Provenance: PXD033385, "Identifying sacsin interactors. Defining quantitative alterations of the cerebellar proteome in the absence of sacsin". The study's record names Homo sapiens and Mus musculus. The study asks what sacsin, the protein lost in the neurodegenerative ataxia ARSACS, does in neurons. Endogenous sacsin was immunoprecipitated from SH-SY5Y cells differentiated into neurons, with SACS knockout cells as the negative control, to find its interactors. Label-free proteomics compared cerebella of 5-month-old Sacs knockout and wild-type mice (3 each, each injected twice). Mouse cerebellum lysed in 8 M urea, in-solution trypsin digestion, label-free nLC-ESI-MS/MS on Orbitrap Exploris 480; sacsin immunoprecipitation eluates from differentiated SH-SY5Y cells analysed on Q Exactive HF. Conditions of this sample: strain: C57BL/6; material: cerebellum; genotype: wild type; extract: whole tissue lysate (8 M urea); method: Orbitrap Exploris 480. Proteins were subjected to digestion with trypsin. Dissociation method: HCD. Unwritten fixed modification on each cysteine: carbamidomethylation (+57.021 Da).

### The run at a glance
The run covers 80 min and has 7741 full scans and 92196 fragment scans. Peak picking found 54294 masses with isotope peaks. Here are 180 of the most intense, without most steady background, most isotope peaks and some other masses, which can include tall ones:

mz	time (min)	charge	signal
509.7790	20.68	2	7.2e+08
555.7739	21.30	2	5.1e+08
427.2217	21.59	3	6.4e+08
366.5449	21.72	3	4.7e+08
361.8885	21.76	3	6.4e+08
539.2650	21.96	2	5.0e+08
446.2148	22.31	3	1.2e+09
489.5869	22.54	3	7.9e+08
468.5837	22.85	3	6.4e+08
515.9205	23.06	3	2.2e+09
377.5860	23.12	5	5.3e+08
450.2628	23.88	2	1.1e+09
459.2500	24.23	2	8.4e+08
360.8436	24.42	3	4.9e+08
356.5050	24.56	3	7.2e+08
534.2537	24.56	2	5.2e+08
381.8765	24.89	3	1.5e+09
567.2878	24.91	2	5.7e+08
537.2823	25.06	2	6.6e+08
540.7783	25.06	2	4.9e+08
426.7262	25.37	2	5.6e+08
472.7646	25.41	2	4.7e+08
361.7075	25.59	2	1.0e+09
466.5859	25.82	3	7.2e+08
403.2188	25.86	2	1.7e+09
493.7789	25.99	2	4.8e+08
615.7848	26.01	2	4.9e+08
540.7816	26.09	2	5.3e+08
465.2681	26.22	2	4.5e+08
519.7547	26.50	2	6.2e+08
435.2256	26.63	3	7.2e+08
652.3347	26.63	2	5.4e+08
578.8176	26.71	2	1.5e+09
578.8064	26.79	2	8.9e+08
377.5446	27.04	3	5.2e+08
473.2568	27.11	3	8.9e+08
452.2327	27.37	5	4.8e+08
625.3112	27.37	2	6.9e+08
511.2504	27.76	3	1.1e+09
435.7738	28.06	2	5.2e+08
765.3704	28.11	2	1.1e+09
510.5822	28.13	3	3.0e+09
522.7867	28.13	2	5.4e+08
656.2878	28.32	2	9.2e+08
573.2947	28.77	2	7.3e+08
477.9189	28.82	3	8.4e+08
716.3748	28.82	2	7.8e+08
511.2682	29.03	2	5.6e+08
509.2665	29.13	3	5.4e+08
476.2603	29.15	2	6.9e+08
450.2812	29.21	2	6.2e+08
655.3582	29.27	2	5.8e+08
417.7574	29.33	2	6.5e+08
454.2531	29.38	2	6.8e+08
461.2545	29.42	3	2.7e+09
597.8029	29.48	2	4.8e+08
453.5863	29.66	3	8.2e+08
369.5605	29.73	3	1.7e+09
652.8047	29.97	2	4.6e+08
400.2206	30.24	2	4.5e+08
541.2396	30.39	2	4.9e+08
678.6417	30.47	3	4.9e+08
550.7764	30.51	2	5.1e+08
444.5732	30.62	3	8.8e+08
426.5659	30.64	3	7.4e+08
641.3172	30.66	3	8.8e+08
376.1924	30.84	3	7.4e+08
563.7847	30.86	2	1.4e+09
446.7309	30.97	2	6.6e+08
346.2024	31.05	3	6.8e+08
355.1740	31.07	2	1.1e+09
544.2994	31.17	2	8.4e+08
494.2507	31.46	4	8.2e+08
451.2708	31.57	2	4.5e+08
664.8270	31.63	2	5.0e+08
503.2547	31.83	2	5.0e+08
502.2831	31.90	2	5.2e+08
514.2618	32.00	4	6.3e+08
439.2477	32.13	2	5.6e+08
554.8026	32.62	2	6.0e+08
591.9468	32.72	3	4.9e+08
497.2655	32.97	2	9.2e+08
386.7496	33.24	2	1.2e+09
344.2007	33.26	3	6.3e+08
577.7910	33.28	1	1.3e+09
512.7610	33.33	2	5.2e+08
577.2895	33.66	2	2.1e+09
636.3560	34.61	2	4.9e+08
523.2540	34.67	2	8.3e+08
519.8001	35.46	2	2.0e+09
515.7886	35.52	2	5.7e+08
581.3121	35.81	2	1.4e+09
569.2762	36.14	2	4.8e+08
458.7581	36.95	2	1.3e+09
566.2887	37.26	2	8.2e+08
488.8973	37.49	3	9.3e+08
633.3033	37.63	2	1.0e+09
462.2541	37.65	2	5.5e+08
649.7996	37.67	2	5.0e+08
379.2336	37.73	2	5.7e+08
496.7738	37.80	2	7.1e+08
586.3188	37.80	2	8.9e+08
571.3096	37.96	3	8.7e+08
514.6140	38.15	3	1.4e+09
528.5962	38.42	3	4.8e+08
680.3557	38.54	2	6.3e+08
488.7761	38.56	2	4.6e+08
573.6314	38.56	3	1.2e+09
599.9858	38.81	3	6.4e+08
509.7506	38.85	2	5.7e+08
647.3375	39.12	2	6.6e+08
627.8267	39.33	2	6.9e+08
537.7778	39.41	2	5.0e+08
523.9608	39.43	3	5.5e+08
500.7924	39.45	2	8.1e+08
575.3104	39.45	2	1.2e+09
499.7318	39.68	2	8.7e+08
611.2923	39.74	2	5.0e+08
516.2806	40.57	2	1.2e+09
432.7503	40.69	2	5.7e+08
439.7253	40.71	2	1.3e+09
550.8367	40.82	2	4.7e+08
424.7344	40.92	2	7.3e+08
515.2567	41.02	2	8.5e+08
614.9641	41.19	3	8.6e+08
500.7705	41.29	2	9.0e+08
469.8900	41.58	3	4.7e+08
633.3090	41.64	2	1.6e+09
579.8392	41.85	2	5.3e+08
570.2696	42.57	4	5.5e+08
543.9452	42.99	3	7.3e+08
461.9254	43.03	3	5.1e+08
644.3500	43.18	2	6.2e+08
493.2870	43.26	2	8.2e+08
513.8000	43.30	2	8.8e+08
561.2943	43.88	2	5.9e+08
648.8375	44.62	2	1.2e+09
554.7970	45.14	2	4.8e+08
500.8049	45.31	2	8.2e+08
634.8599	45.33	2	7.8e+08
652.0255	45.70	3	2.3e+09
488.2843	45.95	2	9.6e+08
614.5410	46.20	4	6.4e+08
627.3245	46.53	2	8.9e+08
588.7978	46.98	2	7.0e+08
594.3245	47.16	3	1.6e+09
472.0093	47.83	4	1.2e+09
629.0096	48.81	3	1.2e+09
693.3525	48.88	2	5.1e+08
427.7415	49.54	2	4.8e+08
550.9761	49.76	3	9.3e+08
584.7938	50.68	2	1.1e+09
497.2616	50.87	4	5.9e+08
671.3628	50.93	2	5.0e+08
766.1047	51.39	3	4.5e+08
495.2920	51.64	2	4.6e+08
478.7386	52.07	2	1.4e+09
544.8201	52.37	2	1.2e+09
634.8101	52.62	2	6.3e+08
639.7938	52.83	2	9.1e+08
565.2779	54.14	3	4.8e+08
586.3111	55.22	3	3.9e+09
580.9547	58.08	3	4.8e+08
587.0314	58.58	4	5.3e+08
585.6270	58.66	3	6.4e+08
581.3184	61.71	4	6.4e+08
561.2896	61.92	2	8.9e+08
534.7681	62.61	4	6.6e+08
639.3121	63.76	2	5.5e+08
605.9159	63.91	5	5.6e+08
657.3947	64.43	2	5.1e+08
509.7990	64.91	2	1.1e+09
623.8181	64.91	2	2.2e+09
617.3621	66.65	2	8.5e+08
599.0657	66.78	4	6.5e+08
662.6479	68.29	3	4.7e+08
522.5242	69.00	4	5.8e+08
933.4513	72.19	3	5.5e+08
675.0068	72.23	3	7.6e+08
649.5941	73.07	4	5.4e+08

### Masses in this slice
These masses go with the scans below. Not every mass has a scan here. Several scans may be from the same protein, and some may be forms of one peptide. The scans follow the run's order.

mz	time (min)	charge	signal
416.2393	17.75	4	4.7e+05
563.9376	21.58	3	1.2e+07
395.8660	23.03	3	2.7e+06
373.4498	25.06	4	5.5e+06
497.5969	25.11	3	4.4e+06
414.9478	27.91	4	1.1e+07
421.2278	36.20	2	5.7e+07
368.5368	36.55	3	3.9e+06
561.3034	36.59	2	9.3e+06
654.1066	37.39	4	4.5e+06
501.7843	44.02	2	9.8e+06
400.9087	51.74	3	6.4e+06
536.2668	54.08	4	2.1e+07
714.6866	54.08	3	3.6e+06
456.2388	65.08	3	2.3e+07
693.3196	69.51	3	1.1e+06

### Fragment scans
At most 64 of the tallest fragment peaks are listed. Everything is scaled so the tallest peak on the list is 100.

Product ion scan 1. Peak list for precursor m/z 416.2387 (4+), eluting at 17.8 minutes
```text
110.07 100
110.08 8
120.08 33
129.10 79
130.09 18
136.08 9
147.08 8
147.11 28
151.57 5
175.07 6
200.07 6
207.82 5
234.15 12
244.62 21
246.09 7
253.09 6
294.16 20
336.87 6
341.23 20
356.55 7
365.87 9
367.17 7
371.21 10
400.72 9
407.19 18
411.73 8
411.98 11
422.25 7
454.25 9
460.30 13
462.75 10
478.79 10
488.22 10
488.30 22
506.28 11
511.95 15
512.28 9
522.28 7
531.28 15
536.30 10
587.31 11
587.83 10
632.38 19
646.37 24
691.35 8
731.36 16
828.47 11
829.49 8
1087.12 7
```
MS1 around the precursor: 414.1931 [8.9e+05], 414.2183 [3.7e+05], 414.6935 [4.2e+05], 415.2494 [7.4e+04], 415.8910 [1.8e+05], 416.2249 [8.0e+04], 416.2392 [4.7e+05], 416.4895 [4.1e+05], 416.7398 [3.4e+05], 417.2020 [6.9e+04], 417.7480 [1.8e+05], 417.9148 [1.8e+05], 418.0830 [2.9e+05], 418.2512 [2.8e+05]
Potential peptides:
1. RALFLHNRSPVHSK, probability 99%
From: Integrin alpha-V (Itgav, P43406)
Peak assignments: 110.07 = imm. H, 129.10 = y1-H2O, 120.08 = imm. F, 147.11 = y1, 646.37 = b11^2, 488.30 = b4, 341.23 = b3, 130.09 = y1-NH3, 531.28 = y9^2, 460.30 = a4, 234.15 = y2, 411.98 = parent-NH3^4, 462.75 = y8^2, 371.21 = y3, 587.83 = y10^2, 454.25 = y8-NH3^2, 365.87 = b9^3, 411.73 = parent-H2O^4, 522.28 = y9-H2O^2, 336.87 = b8^3

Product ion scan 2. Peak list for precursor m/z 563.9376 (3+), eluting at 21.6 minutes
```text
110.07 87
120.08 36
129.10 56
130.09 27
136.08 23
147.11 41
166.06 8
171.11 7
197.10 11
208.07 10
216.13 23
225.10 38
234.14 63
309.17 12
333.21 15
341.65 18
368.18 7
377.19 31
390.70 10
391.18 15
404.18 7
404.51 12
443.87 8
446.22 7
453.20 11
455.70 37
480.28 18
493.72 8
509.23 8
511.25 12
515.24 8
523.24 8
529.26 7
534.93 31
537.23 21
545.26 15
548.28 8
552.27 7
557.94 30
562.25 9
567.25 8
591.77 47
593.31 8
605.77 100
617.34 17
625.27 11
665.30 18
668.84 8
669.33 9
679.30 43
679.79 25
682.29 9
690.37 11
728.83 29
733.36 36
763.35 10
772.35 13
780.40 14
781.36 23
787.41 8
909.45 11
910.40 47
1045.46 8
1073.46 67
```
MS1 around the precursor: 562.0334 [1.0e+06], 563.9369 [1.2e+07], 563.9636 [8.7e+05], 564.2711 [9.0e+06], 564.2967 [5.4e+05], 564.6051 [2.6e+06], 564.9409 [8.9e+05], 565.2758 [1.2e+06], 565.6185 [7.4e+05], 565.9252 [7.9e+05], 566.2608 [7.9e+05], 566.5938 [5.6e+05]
Potential peptides:
1. SHERDGVEYHFVSK, probability 99%
From: MAGUK p55 subfamily member 3 (Mpp3, O88910)
Peak assignments: 605.77 = b10^2, 110.07 = imm. H, 1073.46 = b9, 234.14 = y2, 129.10 = y1-H2O, 910.40 = b8, 679.30 = b11^2, 147.11 = y1, 225.10 = b2, 455.70 = b8^2, 733.36 = y12^2, 120.08 = imm. F, 534.93 = y13^3, 557.94 = parent-H2O^3, 728.83 = b12^2, 130.09 = y1-NH3, 136.08 = imm. Y, 216.13 = y2-H2O, 781.36 = b7, 537.23 = b9^2, 480.28 = y4, 341.65 = b6^2, 617.34 = y5, 391.18 = b7^2, 333.21 = y3, 780.40 = y6, 772.35 = b13^2, 309.17 = y5^2, 197.10 = a2, 625.27 = b5, 909.45 = y7, 390.70 = y6^2, 763.35 = b7-H2O, 682.29 = b6, 668.84 = y11^2, 446.22 = y7-H2O^2

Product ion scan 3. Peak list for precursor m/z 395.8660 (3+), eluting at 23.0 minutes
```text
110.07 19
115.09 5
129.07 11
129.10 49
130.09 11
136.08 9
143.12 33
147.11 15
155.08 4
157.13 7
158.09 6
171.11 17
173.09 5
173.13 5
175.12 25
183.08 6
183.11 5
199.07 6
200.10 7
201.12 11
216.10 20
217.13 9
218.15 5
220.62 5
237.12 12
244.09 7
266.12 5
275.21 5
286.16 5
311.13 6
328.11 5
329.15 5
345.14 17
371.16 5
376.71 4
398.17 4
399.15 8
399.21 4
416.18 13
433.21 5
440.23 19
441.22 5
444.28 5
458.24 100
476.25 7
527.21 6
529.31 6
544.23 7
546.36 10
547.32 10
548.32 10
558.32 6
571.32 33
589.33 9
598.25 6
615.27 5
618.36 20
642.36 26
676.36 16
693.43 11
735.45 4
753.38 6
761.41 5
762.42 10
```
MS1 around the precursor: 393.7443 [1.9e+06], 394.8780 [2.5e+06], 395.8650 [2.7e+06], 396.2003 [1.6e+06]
Potential peptides:
1. TNEAQAIET[Dehydrated]AR, probability 65%
2. TNEAQAIE[Dehydrated]TAR, probability 25%
Positional isomers that this scan does not fully resolve.
From: Ubiquitin-conjugating enzyme E2 N (Ube2n, P61089) (or a close relative)
Peak assignments, taking the likeliest candidate: 458.24 = y4, 571.32 = y5, 642.36 = y6, 175.12 = y1, 216.10 = b2, 440.23 = y4-H2O, 345.14 = b3, 416.18 = b4, 399.15 = b4-NH3, 544.23 = b5, 244.09 = internal NE, 200.10 = internal AQ, 311.13 = internal EAQ-H2O, 158.09 = y1-NH3, 527.21 = b5-NH3, 753.38 = y7-NH3, 598.25 = b6-NH3, 199.07 = b2-NH3, 286.16 = y5^2, 615.27 = b6, 329.15 = internal EAQ, 220.62 = y4-H2O^2, 328.11 = b3-NH3, 376.71 = y7-H2O^2, 155.08 = internal T[Dehydrated]A, 398.17 = b4-H2O

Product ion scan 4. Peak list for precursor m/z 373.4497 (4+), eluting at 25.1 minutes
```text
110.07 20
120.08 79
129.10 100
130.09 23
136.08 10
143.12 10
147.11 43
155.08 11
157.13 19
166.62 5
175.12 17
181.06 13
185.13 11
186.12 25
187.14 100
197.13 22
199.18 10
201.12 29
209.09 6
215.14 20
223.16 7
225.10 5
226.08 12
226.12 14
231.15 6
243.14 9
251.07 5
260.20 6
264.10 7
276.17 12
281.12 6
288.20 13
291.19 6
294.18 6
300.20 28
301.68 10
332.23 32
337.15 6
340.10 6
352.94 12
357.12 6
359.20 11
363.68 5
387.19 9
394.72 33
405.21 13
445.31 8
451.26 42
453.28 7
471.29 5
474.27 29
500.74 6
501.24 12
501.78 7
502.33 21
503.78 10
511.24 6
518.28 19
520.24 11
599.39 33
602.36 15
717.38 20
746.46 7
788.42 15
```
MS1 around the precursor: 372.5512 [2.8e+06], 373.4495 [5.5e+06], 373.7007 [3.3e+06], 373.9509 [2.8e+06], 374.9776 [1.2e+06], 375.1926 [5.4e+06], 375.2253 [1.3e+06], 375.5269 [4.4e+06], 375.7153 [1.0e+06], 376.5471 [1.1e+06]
Potential peptides:
1. QNMENKFPGLGKK, probability 99%
From: Inositol polyphosphate 1-phosphatase (Inpp1, P49442)
Peak assignments: 129.10 = y1-H2O, 120.08 = imm. F, 147.11 = y1, 599.39 = y6, 332.23 = y3, 300.20 = y6^2, 130.09 = y1-NH3, 502.33 = y5, 226.08 = b2-NH3, 445.31 = y4, 223.16 = y4^2, 746.46 = y7, 453.28 = internal PGLGK, 357.12 = b3-NH3, 225.10 = b2-H2O, 166.62 = y3^2

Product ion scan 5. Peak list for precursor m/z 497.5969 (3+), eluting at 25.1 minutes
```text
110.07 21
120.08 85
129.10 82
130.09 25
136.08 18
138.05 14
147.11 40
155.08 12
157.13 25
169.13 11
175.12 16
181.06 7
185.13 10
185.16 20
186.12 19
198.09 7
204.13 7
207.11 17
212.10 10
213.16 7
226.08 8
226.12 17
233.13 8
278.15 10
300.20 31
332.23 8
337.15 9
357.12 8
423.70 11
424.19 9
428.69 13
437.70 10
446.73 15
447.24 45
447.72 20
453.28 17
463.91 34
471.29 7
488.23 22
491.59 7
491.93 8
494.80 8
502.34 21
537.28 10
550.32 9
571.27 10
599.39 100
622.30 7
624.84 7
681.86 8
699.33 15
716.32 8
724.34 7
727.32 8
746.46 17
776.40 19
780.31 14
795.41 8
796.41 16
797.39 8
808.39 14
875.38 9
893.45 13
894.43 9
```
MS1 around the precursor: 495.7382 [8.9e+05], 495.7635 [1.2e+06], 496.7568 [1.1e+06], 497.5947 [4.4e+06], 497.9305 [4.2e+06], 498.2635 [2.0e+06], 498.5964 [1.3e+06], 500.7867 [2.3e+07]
The same neutral mass as scan 4, in a different charge state and at about the same time. The peaks in common include scan 4's y1, y3, y5, y6, y6^2 and y7.
Potential peptides:
1. QNMENKFPGLGKK, probability 99%
From: Inositol polyphosphate 1-phosphatase (Inpp1, P49442)
Peak assignments: 599.39 = y6, 120.08 = imm. F, 129.10 = y1-H2O, 147.11 = y1, 300.20 = y6^2, 130.09 = y1-NH3, 502.34 = y5, 746.46 = y7, 453.28 = internal PGLGK, 571.27 = b10-H2O^2, 437.70 = b7-H2O^2, 550.32 = y10-H2O^2, 875.38 = b7-NH3, 332.23 = y3, 727.32 = b6-H2O, 494.80 = y9^2, 357.12 = b3-NH3, 226.08 = b2-NH3, 491.93 = parent-NH3^3, 681.86 = y12^2, 491.59 = parent-H2O^3, 624.84 = y11^2

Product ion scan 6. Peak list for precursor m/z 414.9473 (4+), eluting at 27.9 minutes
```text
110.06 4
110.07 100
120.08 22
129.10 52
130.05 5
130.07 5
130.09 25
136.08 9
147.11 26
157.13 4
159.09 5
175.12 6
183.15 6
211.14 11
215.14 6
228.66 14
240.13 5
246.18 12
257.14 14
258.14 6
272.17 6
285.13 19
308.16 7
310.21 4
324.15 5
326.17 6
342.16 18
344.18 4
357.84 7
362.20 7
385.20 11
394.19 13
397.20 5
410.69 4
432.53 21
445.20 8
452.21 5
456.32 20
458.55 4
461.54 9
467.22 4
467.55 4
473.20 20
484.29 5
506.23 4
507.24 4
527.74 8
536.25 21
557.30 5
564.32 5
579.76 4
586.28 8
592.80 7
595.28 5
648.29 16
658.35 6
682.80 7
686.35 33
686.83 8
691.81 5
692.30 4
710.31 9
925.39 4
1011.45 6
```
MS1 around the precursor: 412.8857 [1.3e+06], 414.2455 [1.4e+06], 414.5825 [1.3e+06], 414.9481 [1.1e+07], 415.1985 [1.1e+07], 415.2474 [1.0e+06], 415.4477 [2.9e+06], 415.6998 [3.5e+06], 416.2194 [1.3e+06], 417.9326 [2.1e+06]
Potential peptides:
1. HFGMLHRWDDSQK, probability 99%
From: Hsp90 co-chaperone Cdc37 (Cdc37, Q61081)
Peak assignments: 110.07 = imm. H, 129.10 = y1-H2O, 147.11 = y1, 130.09 = y1-NH3, 120.08 = imm. F, 536.25 = y8^2, 432.53 = b10^3, 473.20 = b4, 285.13 = b2, 342.16 = b3, 648.29 = b10^2, 257.14 = a2, 394.19 = b9^3, 461.54 = b11^3, 527.74 = y8-NH3^2, 445.20 = a4, 586.28 = b5, 686.83 = y11^2, 592.80 = y9^2, 362.20 = y3, 357.84 = y8^3, 682.80 = b11-H2O^2, 258.14 = y2-NH3, 324.15 = b3-H2O, 691.81 = b11^2, 159.09 = imm. W, 410.69 = parent-NH3^4, 507.24 = y12^3

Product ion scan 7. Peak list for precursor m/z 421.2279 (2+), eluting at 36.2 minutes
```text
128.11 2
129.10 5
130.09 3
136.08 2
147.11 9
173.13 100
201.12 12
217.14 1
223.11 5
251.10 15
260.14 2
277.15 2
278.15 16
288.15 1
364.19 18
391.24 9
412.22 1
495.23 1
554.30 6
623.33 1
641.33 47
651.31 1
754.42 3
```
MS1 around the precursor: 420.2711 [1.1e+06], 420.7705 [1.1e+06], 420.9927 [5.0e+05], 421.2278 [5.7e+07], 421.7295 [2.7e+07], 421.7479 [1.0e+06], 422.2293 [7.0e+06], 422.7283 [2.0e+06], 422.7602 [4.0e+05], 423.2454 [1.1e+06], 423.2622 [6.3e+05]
Potential peptides:
1. SLSYLMK, probability 99%
From: MAGUK p55 subfamily member 3 (Mpp3, O88910)
Peak assignments: 173.13 = a2, 641.33 = y5, 364.19 = internal LSY, 278.15 = y2, 251.10 = internal SY, 201.12 = b2, 147.11 = y1, 391.24 = y3, 554.30 = y4, 129.10 = y1-H2O, 223.11 = internal SY-CO, 130.09 = y1-NH3, 754.42 = y6, 260.14 = y2-H2O, 277.15 = internal YL, 136.08 = imm. Y, 412.22 = parent-H2O^2, 495.23 = internal SYLM, 623.33 = y5-H2O, 288.15 = b3

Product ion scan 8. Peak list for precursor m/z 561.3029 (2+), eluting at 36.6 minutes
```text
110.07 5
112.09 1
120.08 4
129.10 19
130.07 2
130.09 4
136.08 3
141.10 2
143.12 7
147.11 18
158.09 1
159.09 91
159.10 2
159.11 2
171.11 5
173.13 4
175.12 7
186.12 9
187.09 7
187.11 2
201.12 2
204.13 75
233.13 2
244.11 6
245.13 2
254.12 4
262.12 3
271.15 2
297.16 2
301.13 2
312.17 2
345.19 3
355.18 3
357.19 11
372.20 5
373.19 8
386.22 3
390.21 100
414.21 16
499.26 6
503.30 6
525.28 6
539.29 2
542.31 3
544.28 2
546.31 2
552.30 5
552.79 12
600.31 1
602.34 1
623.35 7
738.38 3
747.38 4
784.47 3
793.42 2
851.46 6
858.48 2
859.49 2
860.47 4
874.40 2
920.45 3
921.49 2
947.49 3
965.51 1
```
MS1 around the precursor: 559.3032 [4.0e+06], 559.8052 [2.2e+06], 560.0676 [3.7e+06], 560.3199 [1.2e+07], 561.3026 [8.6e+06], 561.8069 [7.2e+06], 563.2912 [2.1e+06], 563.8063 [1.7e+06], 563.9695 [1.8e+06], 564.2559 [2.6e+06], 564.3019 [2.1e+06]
Potential peptides:
1. NRLDTFLSR, probability 90%
From: Inositol polyphosphate 1-phosphatase (Inpp1, P49442)
Peak assignments: 552.79 = parent-NH3^2, 623.35 = y5, 175.12 = y1, 851.46 = y7, 499.26 = b4, 552.30 = parent-H2O^2, 747.38 = b6, 120.08 = imm. F, 860.47 = b7, 254.12 = b2-NH3, 738.38 = y6, 947.49 = b8, 245.13 = y2-NH3, 271.15 = b2, 158.09 = y1-NH3, 600.31 = b5, 112.09 = imm. R-NH3

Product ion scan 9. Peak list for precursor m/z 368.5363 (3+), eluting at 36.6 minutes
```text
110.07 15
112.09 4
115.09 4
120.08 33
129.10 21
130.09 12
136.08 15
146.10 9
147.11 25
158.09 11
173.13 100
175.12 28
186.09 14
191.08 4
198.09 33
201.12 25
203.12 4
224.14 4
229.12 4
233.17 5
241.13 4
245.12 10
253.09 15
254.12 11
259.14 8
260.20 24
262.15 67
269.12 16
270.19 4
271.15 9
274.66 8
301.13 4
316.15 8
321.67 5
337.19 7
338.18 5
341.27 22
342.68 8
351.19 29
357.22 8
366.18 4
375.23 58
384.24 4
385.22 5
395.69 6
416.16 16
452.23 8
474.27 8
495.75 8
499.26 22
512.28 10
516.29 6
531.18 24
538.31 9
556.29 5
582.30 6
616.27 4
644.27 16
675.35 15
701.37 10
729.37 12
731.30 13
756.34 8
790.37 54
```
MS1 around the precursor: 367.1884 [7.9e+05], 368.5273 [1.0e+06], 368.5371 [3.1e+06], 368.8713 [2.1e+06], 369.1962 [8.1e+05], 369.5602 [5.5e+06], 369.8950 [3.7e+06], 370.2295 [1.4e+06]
Against scan 8, the neutral mass is about 18.00 Da lighter. The peaks in common include that scan's b2, b4 and y1. Moved by the same mass: scan 8's b5 to 582.30, b6 to 729.37.
Potential peptides:
1. NRLDT[Dehydrated]FLSR, probability 85%
From: Inositol polyphosphate 1-phosphatase (Inpp1, P49442)
Peak assignments: 262.15 = y2, 375.23 = y3, 120.08 = imm. F, 175.12 = y1, 499.26 = b4, 729.37 = b6, 158.09 = y1-NH3, 254.12 = b2-NH3, 701.37 = a6, 245.12 = y2-NH3, 271.15 = b2, 357.22 = y3-H2O, 582.30 = b5, 385.22 = internal RLD, 112.09 = imm. R-NH3, 241.13 = b4-H2O^2, 384.24 = b3

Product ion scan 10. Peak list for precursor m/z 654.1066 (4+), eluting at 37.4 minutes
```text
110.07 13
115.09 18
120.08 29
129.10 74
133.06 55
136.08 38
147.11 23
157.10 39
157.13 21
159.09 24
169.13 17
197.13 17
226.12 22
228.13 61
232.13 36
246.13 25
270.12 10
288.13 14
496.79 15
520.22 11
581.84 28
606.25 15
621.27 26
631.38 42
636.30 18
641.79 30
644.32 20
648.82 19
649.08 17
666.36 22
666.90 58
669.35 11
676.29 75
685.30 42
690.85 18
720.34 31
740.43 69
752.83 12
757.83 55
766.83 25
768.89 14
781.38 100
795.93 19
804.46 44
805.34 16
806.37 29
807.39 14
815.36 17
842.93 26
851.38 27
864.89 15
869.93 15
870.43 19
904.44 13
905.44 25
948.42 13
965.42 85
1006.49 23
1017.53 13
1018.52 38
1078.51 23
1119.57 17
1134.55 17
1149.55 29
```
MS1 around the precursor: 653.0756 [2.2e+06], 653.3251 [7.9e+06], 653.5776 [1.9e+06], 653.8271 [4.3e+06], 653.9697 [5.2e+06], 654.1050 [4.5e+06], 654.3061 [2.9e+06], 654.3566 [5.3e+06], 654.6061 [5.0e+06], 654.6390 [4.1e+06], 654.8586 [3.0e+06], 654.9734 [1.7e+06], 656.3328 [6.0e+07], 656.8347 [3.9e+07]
Potential peptides:
1. [Gln->pyro-Glu]-QRVVAEDPQQFAVAVPHTTRPRK, probability 90%
From: MAGUK p55 subfamily member 3 (Mpp3, O88910)
Peak assignments: 781.38 = b7, 129.10 = y1-H2O, 740.43 = y13^2, 666.90 = y12^2, 804.46 = y14^2, 631.38 = y11^2, 120.08 = imm. F, 581.84 = y10^2, 147.11 = y1, 1006.49 = b9, 666.36 = b6, 1134.55 = b10, 496.79 = y8^2, 110.07 = imm. H
Looks chimeric with: GVAINMVTEEDK/2 at m/z 653.32, with 157.10 = b2, 228.13 = b3, 621.27 = y5, 720.34 = y6, 851.38 = y7, 965.42 = y8, 1078.51 = y9, 1149.55 = y10

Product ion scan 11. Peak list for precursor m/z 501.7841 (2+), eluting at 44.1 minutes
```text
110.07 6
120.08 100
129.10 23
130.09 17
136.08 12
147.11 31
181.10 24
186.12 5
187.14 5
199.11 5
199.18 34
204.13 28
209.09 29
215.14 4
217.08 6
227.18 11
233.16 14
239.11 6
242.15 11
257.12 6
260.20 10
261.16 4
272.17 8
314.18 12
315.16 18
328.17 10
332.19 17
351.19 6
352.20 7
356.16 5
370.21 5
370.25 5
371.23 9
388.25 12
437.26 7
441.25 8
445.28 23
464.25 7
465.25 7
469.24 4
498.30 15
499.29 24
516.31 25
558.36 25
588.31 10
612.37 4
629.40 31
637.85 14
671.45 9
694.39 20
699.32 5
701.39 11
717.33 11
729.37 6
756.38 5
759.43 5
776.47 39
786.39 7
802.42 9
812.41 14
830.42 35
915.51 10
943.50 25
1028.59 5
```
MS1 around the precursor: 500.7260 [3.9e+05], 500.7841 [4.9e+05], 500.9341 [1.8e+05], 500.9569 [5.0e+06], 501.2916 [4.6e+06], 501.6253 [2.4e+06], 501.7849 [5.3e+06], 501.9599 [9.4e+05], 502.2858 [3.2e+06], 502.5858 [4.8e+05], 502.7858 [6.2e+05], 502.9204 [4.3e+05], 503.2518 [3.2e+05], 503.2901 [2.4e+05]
Potential peptides:
1. EPFLQQLK, probability 99%
From: Eukaryotic translation initiation factor 3 subunit L (Eif3l, Q8QZY1)
Peak assignments: 120.08 = imm. F, 776.47 = y6, 147.11 = y1, 629.40 = y5, 209.09 = b2-H2O, 516.31 = y4, 499.29 = y4-NH3, 129.10 = y1-H2O, 130.09 = y1-NH3, 388.25 = y3, 260.20 = y2, 371.23 = y3-NH3, 437.26 = y7^2, 759.43 = y6-NH3, 370.25 = y3-H2O, 370.21 = internal LQQ, 356.16 = b3-H2O, 199.11 = a2, 469.24 = b4-H2O, 612.37 = y5-NH3
Looks chimeric with: ILDRCATILLQGK/3 at m/z 500.96, with 204.13 = y2, 227.18 = b2, 332.19 = y3, 445.28 = y4, 498.30 = b4, 558.36 = y5, 671.45 = y6, 729.37 = b6, 830.42 = b7, 943.50 = b8

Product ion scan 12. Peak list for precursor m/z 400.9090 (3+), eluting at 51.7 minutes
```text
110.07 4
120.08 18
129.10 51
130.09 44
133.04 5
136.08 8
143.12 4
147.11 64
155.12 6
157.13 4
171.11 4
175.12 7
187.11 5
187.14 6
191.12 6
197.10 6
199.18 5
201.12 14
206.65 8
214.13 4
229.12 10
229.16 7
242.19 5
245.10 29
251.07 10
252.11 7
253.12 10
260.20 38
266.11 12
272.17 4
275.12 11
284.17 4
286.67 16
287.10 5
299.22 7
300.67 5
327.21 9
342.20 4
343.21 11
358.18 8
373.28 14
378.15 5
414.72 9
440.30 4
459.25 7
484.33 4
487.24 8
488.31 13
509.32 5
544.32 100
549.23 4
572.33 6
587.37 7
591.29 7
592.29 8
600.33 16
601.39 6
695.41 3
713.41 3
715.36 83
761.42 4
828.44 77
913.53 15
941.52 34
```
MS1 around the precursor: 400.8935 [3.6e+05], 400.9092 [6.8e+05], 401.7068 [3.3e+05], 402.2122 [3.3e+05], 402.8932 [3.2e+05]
Potential peptides:
1. LGRICLDILK, probability 99%
From: Ubiquitin-conjugating enzyme E2 N (Ube2n, P61089)
Peak assignments: 544.32 = y9^2, 828.44 = b7, 147.11 = y1, 129.10 = y1-H2O, 130.09 = y1-NH3, 260.20 = y2, 941.52 = b8, 600.33 = b5, 913.53 = a8, 373.28 = y3, 201.12 = internal LD-CO, 488.31 = y4, 229.12 = internal LD, 327.21 = b3, 414.72 = b7^2, 487.24 = internal GRIC, 299.22 = a3, 572.33 = a5, 601.39 = y5, 187.14 = y3^2, 242.19 = y2-H2O, 300.67 = b5^2, 133.04 = imm. C(cam), 440.30 = b4, 342.20 = internal LDI, 171.11 = b2, 214.13 = internal GR, 761.42 = y6, 143.12 = a2, 713.41 = b6

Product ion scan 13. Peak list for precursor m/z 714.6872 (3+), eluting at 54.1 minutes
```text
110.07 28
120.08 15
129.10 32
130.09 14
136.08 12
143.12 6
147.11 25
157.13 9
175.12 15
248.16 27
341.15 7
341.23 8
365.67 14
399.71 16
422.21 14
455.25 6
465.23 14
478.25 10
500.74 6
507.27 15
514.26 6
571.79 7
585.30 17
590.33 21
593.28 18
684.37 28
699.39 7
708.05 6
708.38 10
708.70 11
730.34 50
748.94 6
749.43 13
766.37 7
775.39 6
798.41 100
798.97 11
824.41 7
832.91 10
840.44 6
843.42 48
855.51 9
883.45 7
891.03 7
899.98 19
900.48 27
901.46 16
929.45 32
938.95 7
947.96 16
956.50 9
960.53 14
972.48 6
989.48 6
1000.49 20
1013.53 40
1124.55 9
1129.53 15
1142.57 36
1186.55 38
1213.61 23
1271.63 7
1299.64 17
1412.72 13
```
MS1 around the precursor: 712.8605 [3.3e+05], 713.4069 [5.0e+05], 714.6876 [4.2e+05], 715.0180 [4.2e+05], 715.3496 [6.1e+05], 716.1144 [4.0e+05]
Potential peptides:
1. ERVEAVNMAEGIIHDTETK, probability 98%
From: Stress-70 protein, mitochondrial (Hspa9, P38647)
Peak assignments: 798.41 = b7, 730.34 = y6, 843.42 = y7, 1013.53 = y9, 1186.55 = b11, 1142.57 = y10, 129.10 = y1-H2O, 929.45 = b8, 684.37 = b6, 110.07 = imm. H, 248.16 = y2, 147.11 = y1, 1213.61 = y11, 1000.49 = b9, 593.28 = y5, 585.30 = b5, 1299.64 = b12, 947.96 = b17^2, 399.71 = b7^2, 507.27 = y9^2, 1129.53 = b10, 365.67 = y6^2, 130.09 = y1-NH3, 465.23 = b8^2, 422.21 = y7^2, 1412.72 = b13, 478.25 = y4, 832.91 = b15^2, 1124.55 = y10-H2O, 956.50 = y8, 938.95 = b17-H2O^2, 1271.63 = a12, 571.79 = y10^2, 500.74 = b9^2, 514.26 = b4, 775.39 = b14^2

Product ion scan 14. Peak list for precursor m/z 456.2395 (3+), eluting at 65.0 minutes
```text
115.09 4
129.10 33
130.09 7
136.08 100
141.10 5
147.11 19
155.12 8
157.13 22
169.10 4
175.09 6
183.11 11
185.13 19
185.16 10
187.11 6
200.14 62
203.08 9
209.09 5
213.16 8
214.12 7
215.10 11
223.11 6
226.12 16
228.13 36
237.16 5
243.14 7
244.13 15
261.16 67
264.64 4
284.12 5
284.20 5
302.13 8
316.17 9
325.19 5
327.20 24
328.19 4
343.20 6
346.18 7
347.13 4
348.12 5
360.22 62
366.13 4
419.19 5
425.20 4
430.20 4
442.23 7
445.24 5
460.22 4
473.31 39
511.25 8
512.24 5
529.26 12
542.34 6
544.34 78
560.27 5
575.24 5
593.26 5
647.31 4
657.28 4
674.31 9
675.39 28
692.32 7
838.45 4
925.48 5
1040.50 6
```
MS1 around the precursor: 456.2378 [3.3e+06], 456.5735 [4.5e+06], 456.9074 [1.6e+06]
Potential peptides:
1. NLVDSYMAIVNK, probability 99%
From: Dynamin-1 (Dnm1, P39053) (or a close relative)
Peak assignments: 136.08 = imm. Y, 544.34 = y5, 261.16 = y2, 200.14 = a2, 360.22 = y3, 473.31 = y4, 228.13 = b2, 129.10 = y1-H2O, 327.20 = b3, 157.13 = internal AI-CO, 185.13 = internal AI, 147.11 = y1, 244.13 = y2-NH3, 529.26 = b5, 215.10 = internal VD, 185.16 = internal LV-CO, 203.08 = internal MA, 316.17 = internal MAI, 674.31 = b6-H2O, 511.25 = b5-H2O, 302.13 = internal VDS, 213.16 = internal LV, 442.23 = b4, 214.12 = internal VN, 130.09 = y1-NH3, 243.14 = y2-H2O, 692.32 = b6, 343.20 = y3-NH3, 1040.50 = y9, 175.09 = internal MA-CO, 187.11 = internal VD-CO, 284.20 = internal AIV, 925.48 = y8, 348.12 = internal DSY-H2O, 284.12 = internal VDS-H2O, 237.16 = y4^2, 366.13 = internal DSY, 425.20 = b4-NH3, 838.45 = y7

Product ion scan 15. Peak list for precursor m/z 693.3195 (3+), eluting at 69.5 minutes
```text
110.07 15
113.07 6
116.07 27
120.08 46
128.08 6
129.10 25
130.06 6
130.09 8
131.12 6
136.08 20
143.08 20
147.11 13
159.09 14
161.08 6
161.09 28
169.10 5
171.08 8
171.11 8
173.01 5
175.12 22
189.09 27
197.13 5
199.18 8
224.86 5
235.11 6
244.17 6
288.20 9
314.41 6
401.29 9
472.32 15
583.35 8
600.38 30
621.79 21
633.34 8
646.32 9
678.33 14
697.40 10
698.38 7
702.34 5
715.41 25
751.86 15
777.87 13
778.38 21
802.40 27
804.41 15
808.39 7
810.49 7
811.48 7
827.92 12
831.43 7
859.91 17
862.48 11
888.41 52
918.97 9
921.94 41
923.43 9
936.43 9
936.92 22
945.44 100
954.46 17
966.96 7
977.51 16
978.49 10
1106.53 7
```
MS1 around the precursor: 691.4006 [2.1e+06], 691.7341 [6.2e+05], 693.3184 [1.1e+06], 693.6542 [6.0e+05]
Potential peptides:
1. STNGDTFLGGEDFDQALLR + a sodium ion in place of a proton (+21.982 Da) (site open), probability 90%
From: Stress-70 protein, mitochondrial (Hspa9, P38647)
Peak assignments: 945.44 = y17^2, 888.41 = y16^2, 120.08 = imm. F, 600.38 = y5, 161.09 = a2, 189.09 = b2, 802.40 = y14^2, 715.41 = y6, 175.12 = y1, 936.92 = y17-NH3^2, 621.79 = y11^2, 859.91 = y15^2, 977.51 = y8, 472.32 = y4, 751.86 = y13^2, 678.33 = y12^2, 862.48 = y7, 697.40 = y6-H2O, 401.29 = y3, 936.43 = y17-H2O^2, 288.20 = y2, 171.08 = b2-H2O, 583.35 = y5-NH3, 171.11 = internal LG, 698.38 = y6-NH3

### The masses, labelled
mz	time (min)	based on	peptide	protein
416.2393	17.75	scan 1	RALFLHNRSPVHSK	Itgav
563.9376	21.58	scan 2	SHERDGVEYHFVSK	Mpp3
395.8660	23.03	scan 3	TNEAQAIET[Dehydrated]AR (site uncertain)	Ube2n (or a close relative)
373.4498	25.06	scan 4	QNMENKFPGLGKK	Inpp1
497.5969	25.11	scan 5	QNMENKFPGLGKK	Inpp1
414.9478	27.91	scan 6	HFGMLHRWDDSQK	Cdc37
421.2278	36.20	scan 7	SLSYLMK	Mpp3
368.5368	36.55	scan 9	NRLDT[Dehydrated]FLSR	Inpp1
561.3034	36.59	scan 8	NRLDTFLSR	Inpp1
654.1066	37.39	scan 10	[Gln->pyro-Glu]-QRVVAEDPQQFAVAVPHTTRPRK	Mpp3
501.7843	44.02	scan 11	EPFLQQLK	Eif3l
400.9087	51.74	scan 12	LGRICLDILK	Ube2n
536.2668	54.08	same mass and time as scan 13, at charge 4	ERVEAVNMAEGIIHDTETK	Hspa9
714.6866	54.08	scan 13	ERVEAVNMAEGIIHDTETK	Hspa9
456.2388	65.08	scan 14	NLVDSYMAIVNK	Dnm1 (or a close relative)
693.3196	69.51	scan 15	STNGDTFLGGEDFDQALLR plus a sodium ion in place of a proton (+21.982 Da), site not determined	Hspa9

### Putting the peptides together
- Scans 2, 7 and 10: 3 peptides of MAGUK p55 subfamily member 3 (Mpp3, O88910). These scans cover residues 42-48 and 403-439 of its 568 residues.
- Scans 3 and 12: 2 peptides of Ubiquitin-conjugating enzyme E2 N (Ube2n, P61089). These scans cover residues 83-92 and 131-141 of its 152 residues. 1 of the peptides could also come from a close relative.
- Scans 4, 5, 8 and 9: 2 peptides of Inositol polyphosphate 1-phosphatase (Inpp1, P49442). These scans cover residues 63-75 and 376-384 of its 396 residues.
- Scans 13 and 15: 2 peptides of Stress-70 protein, mitochondrial (Hspa9, P38647). These scans cover residues 266-284 and 577-595 of its 679 residues.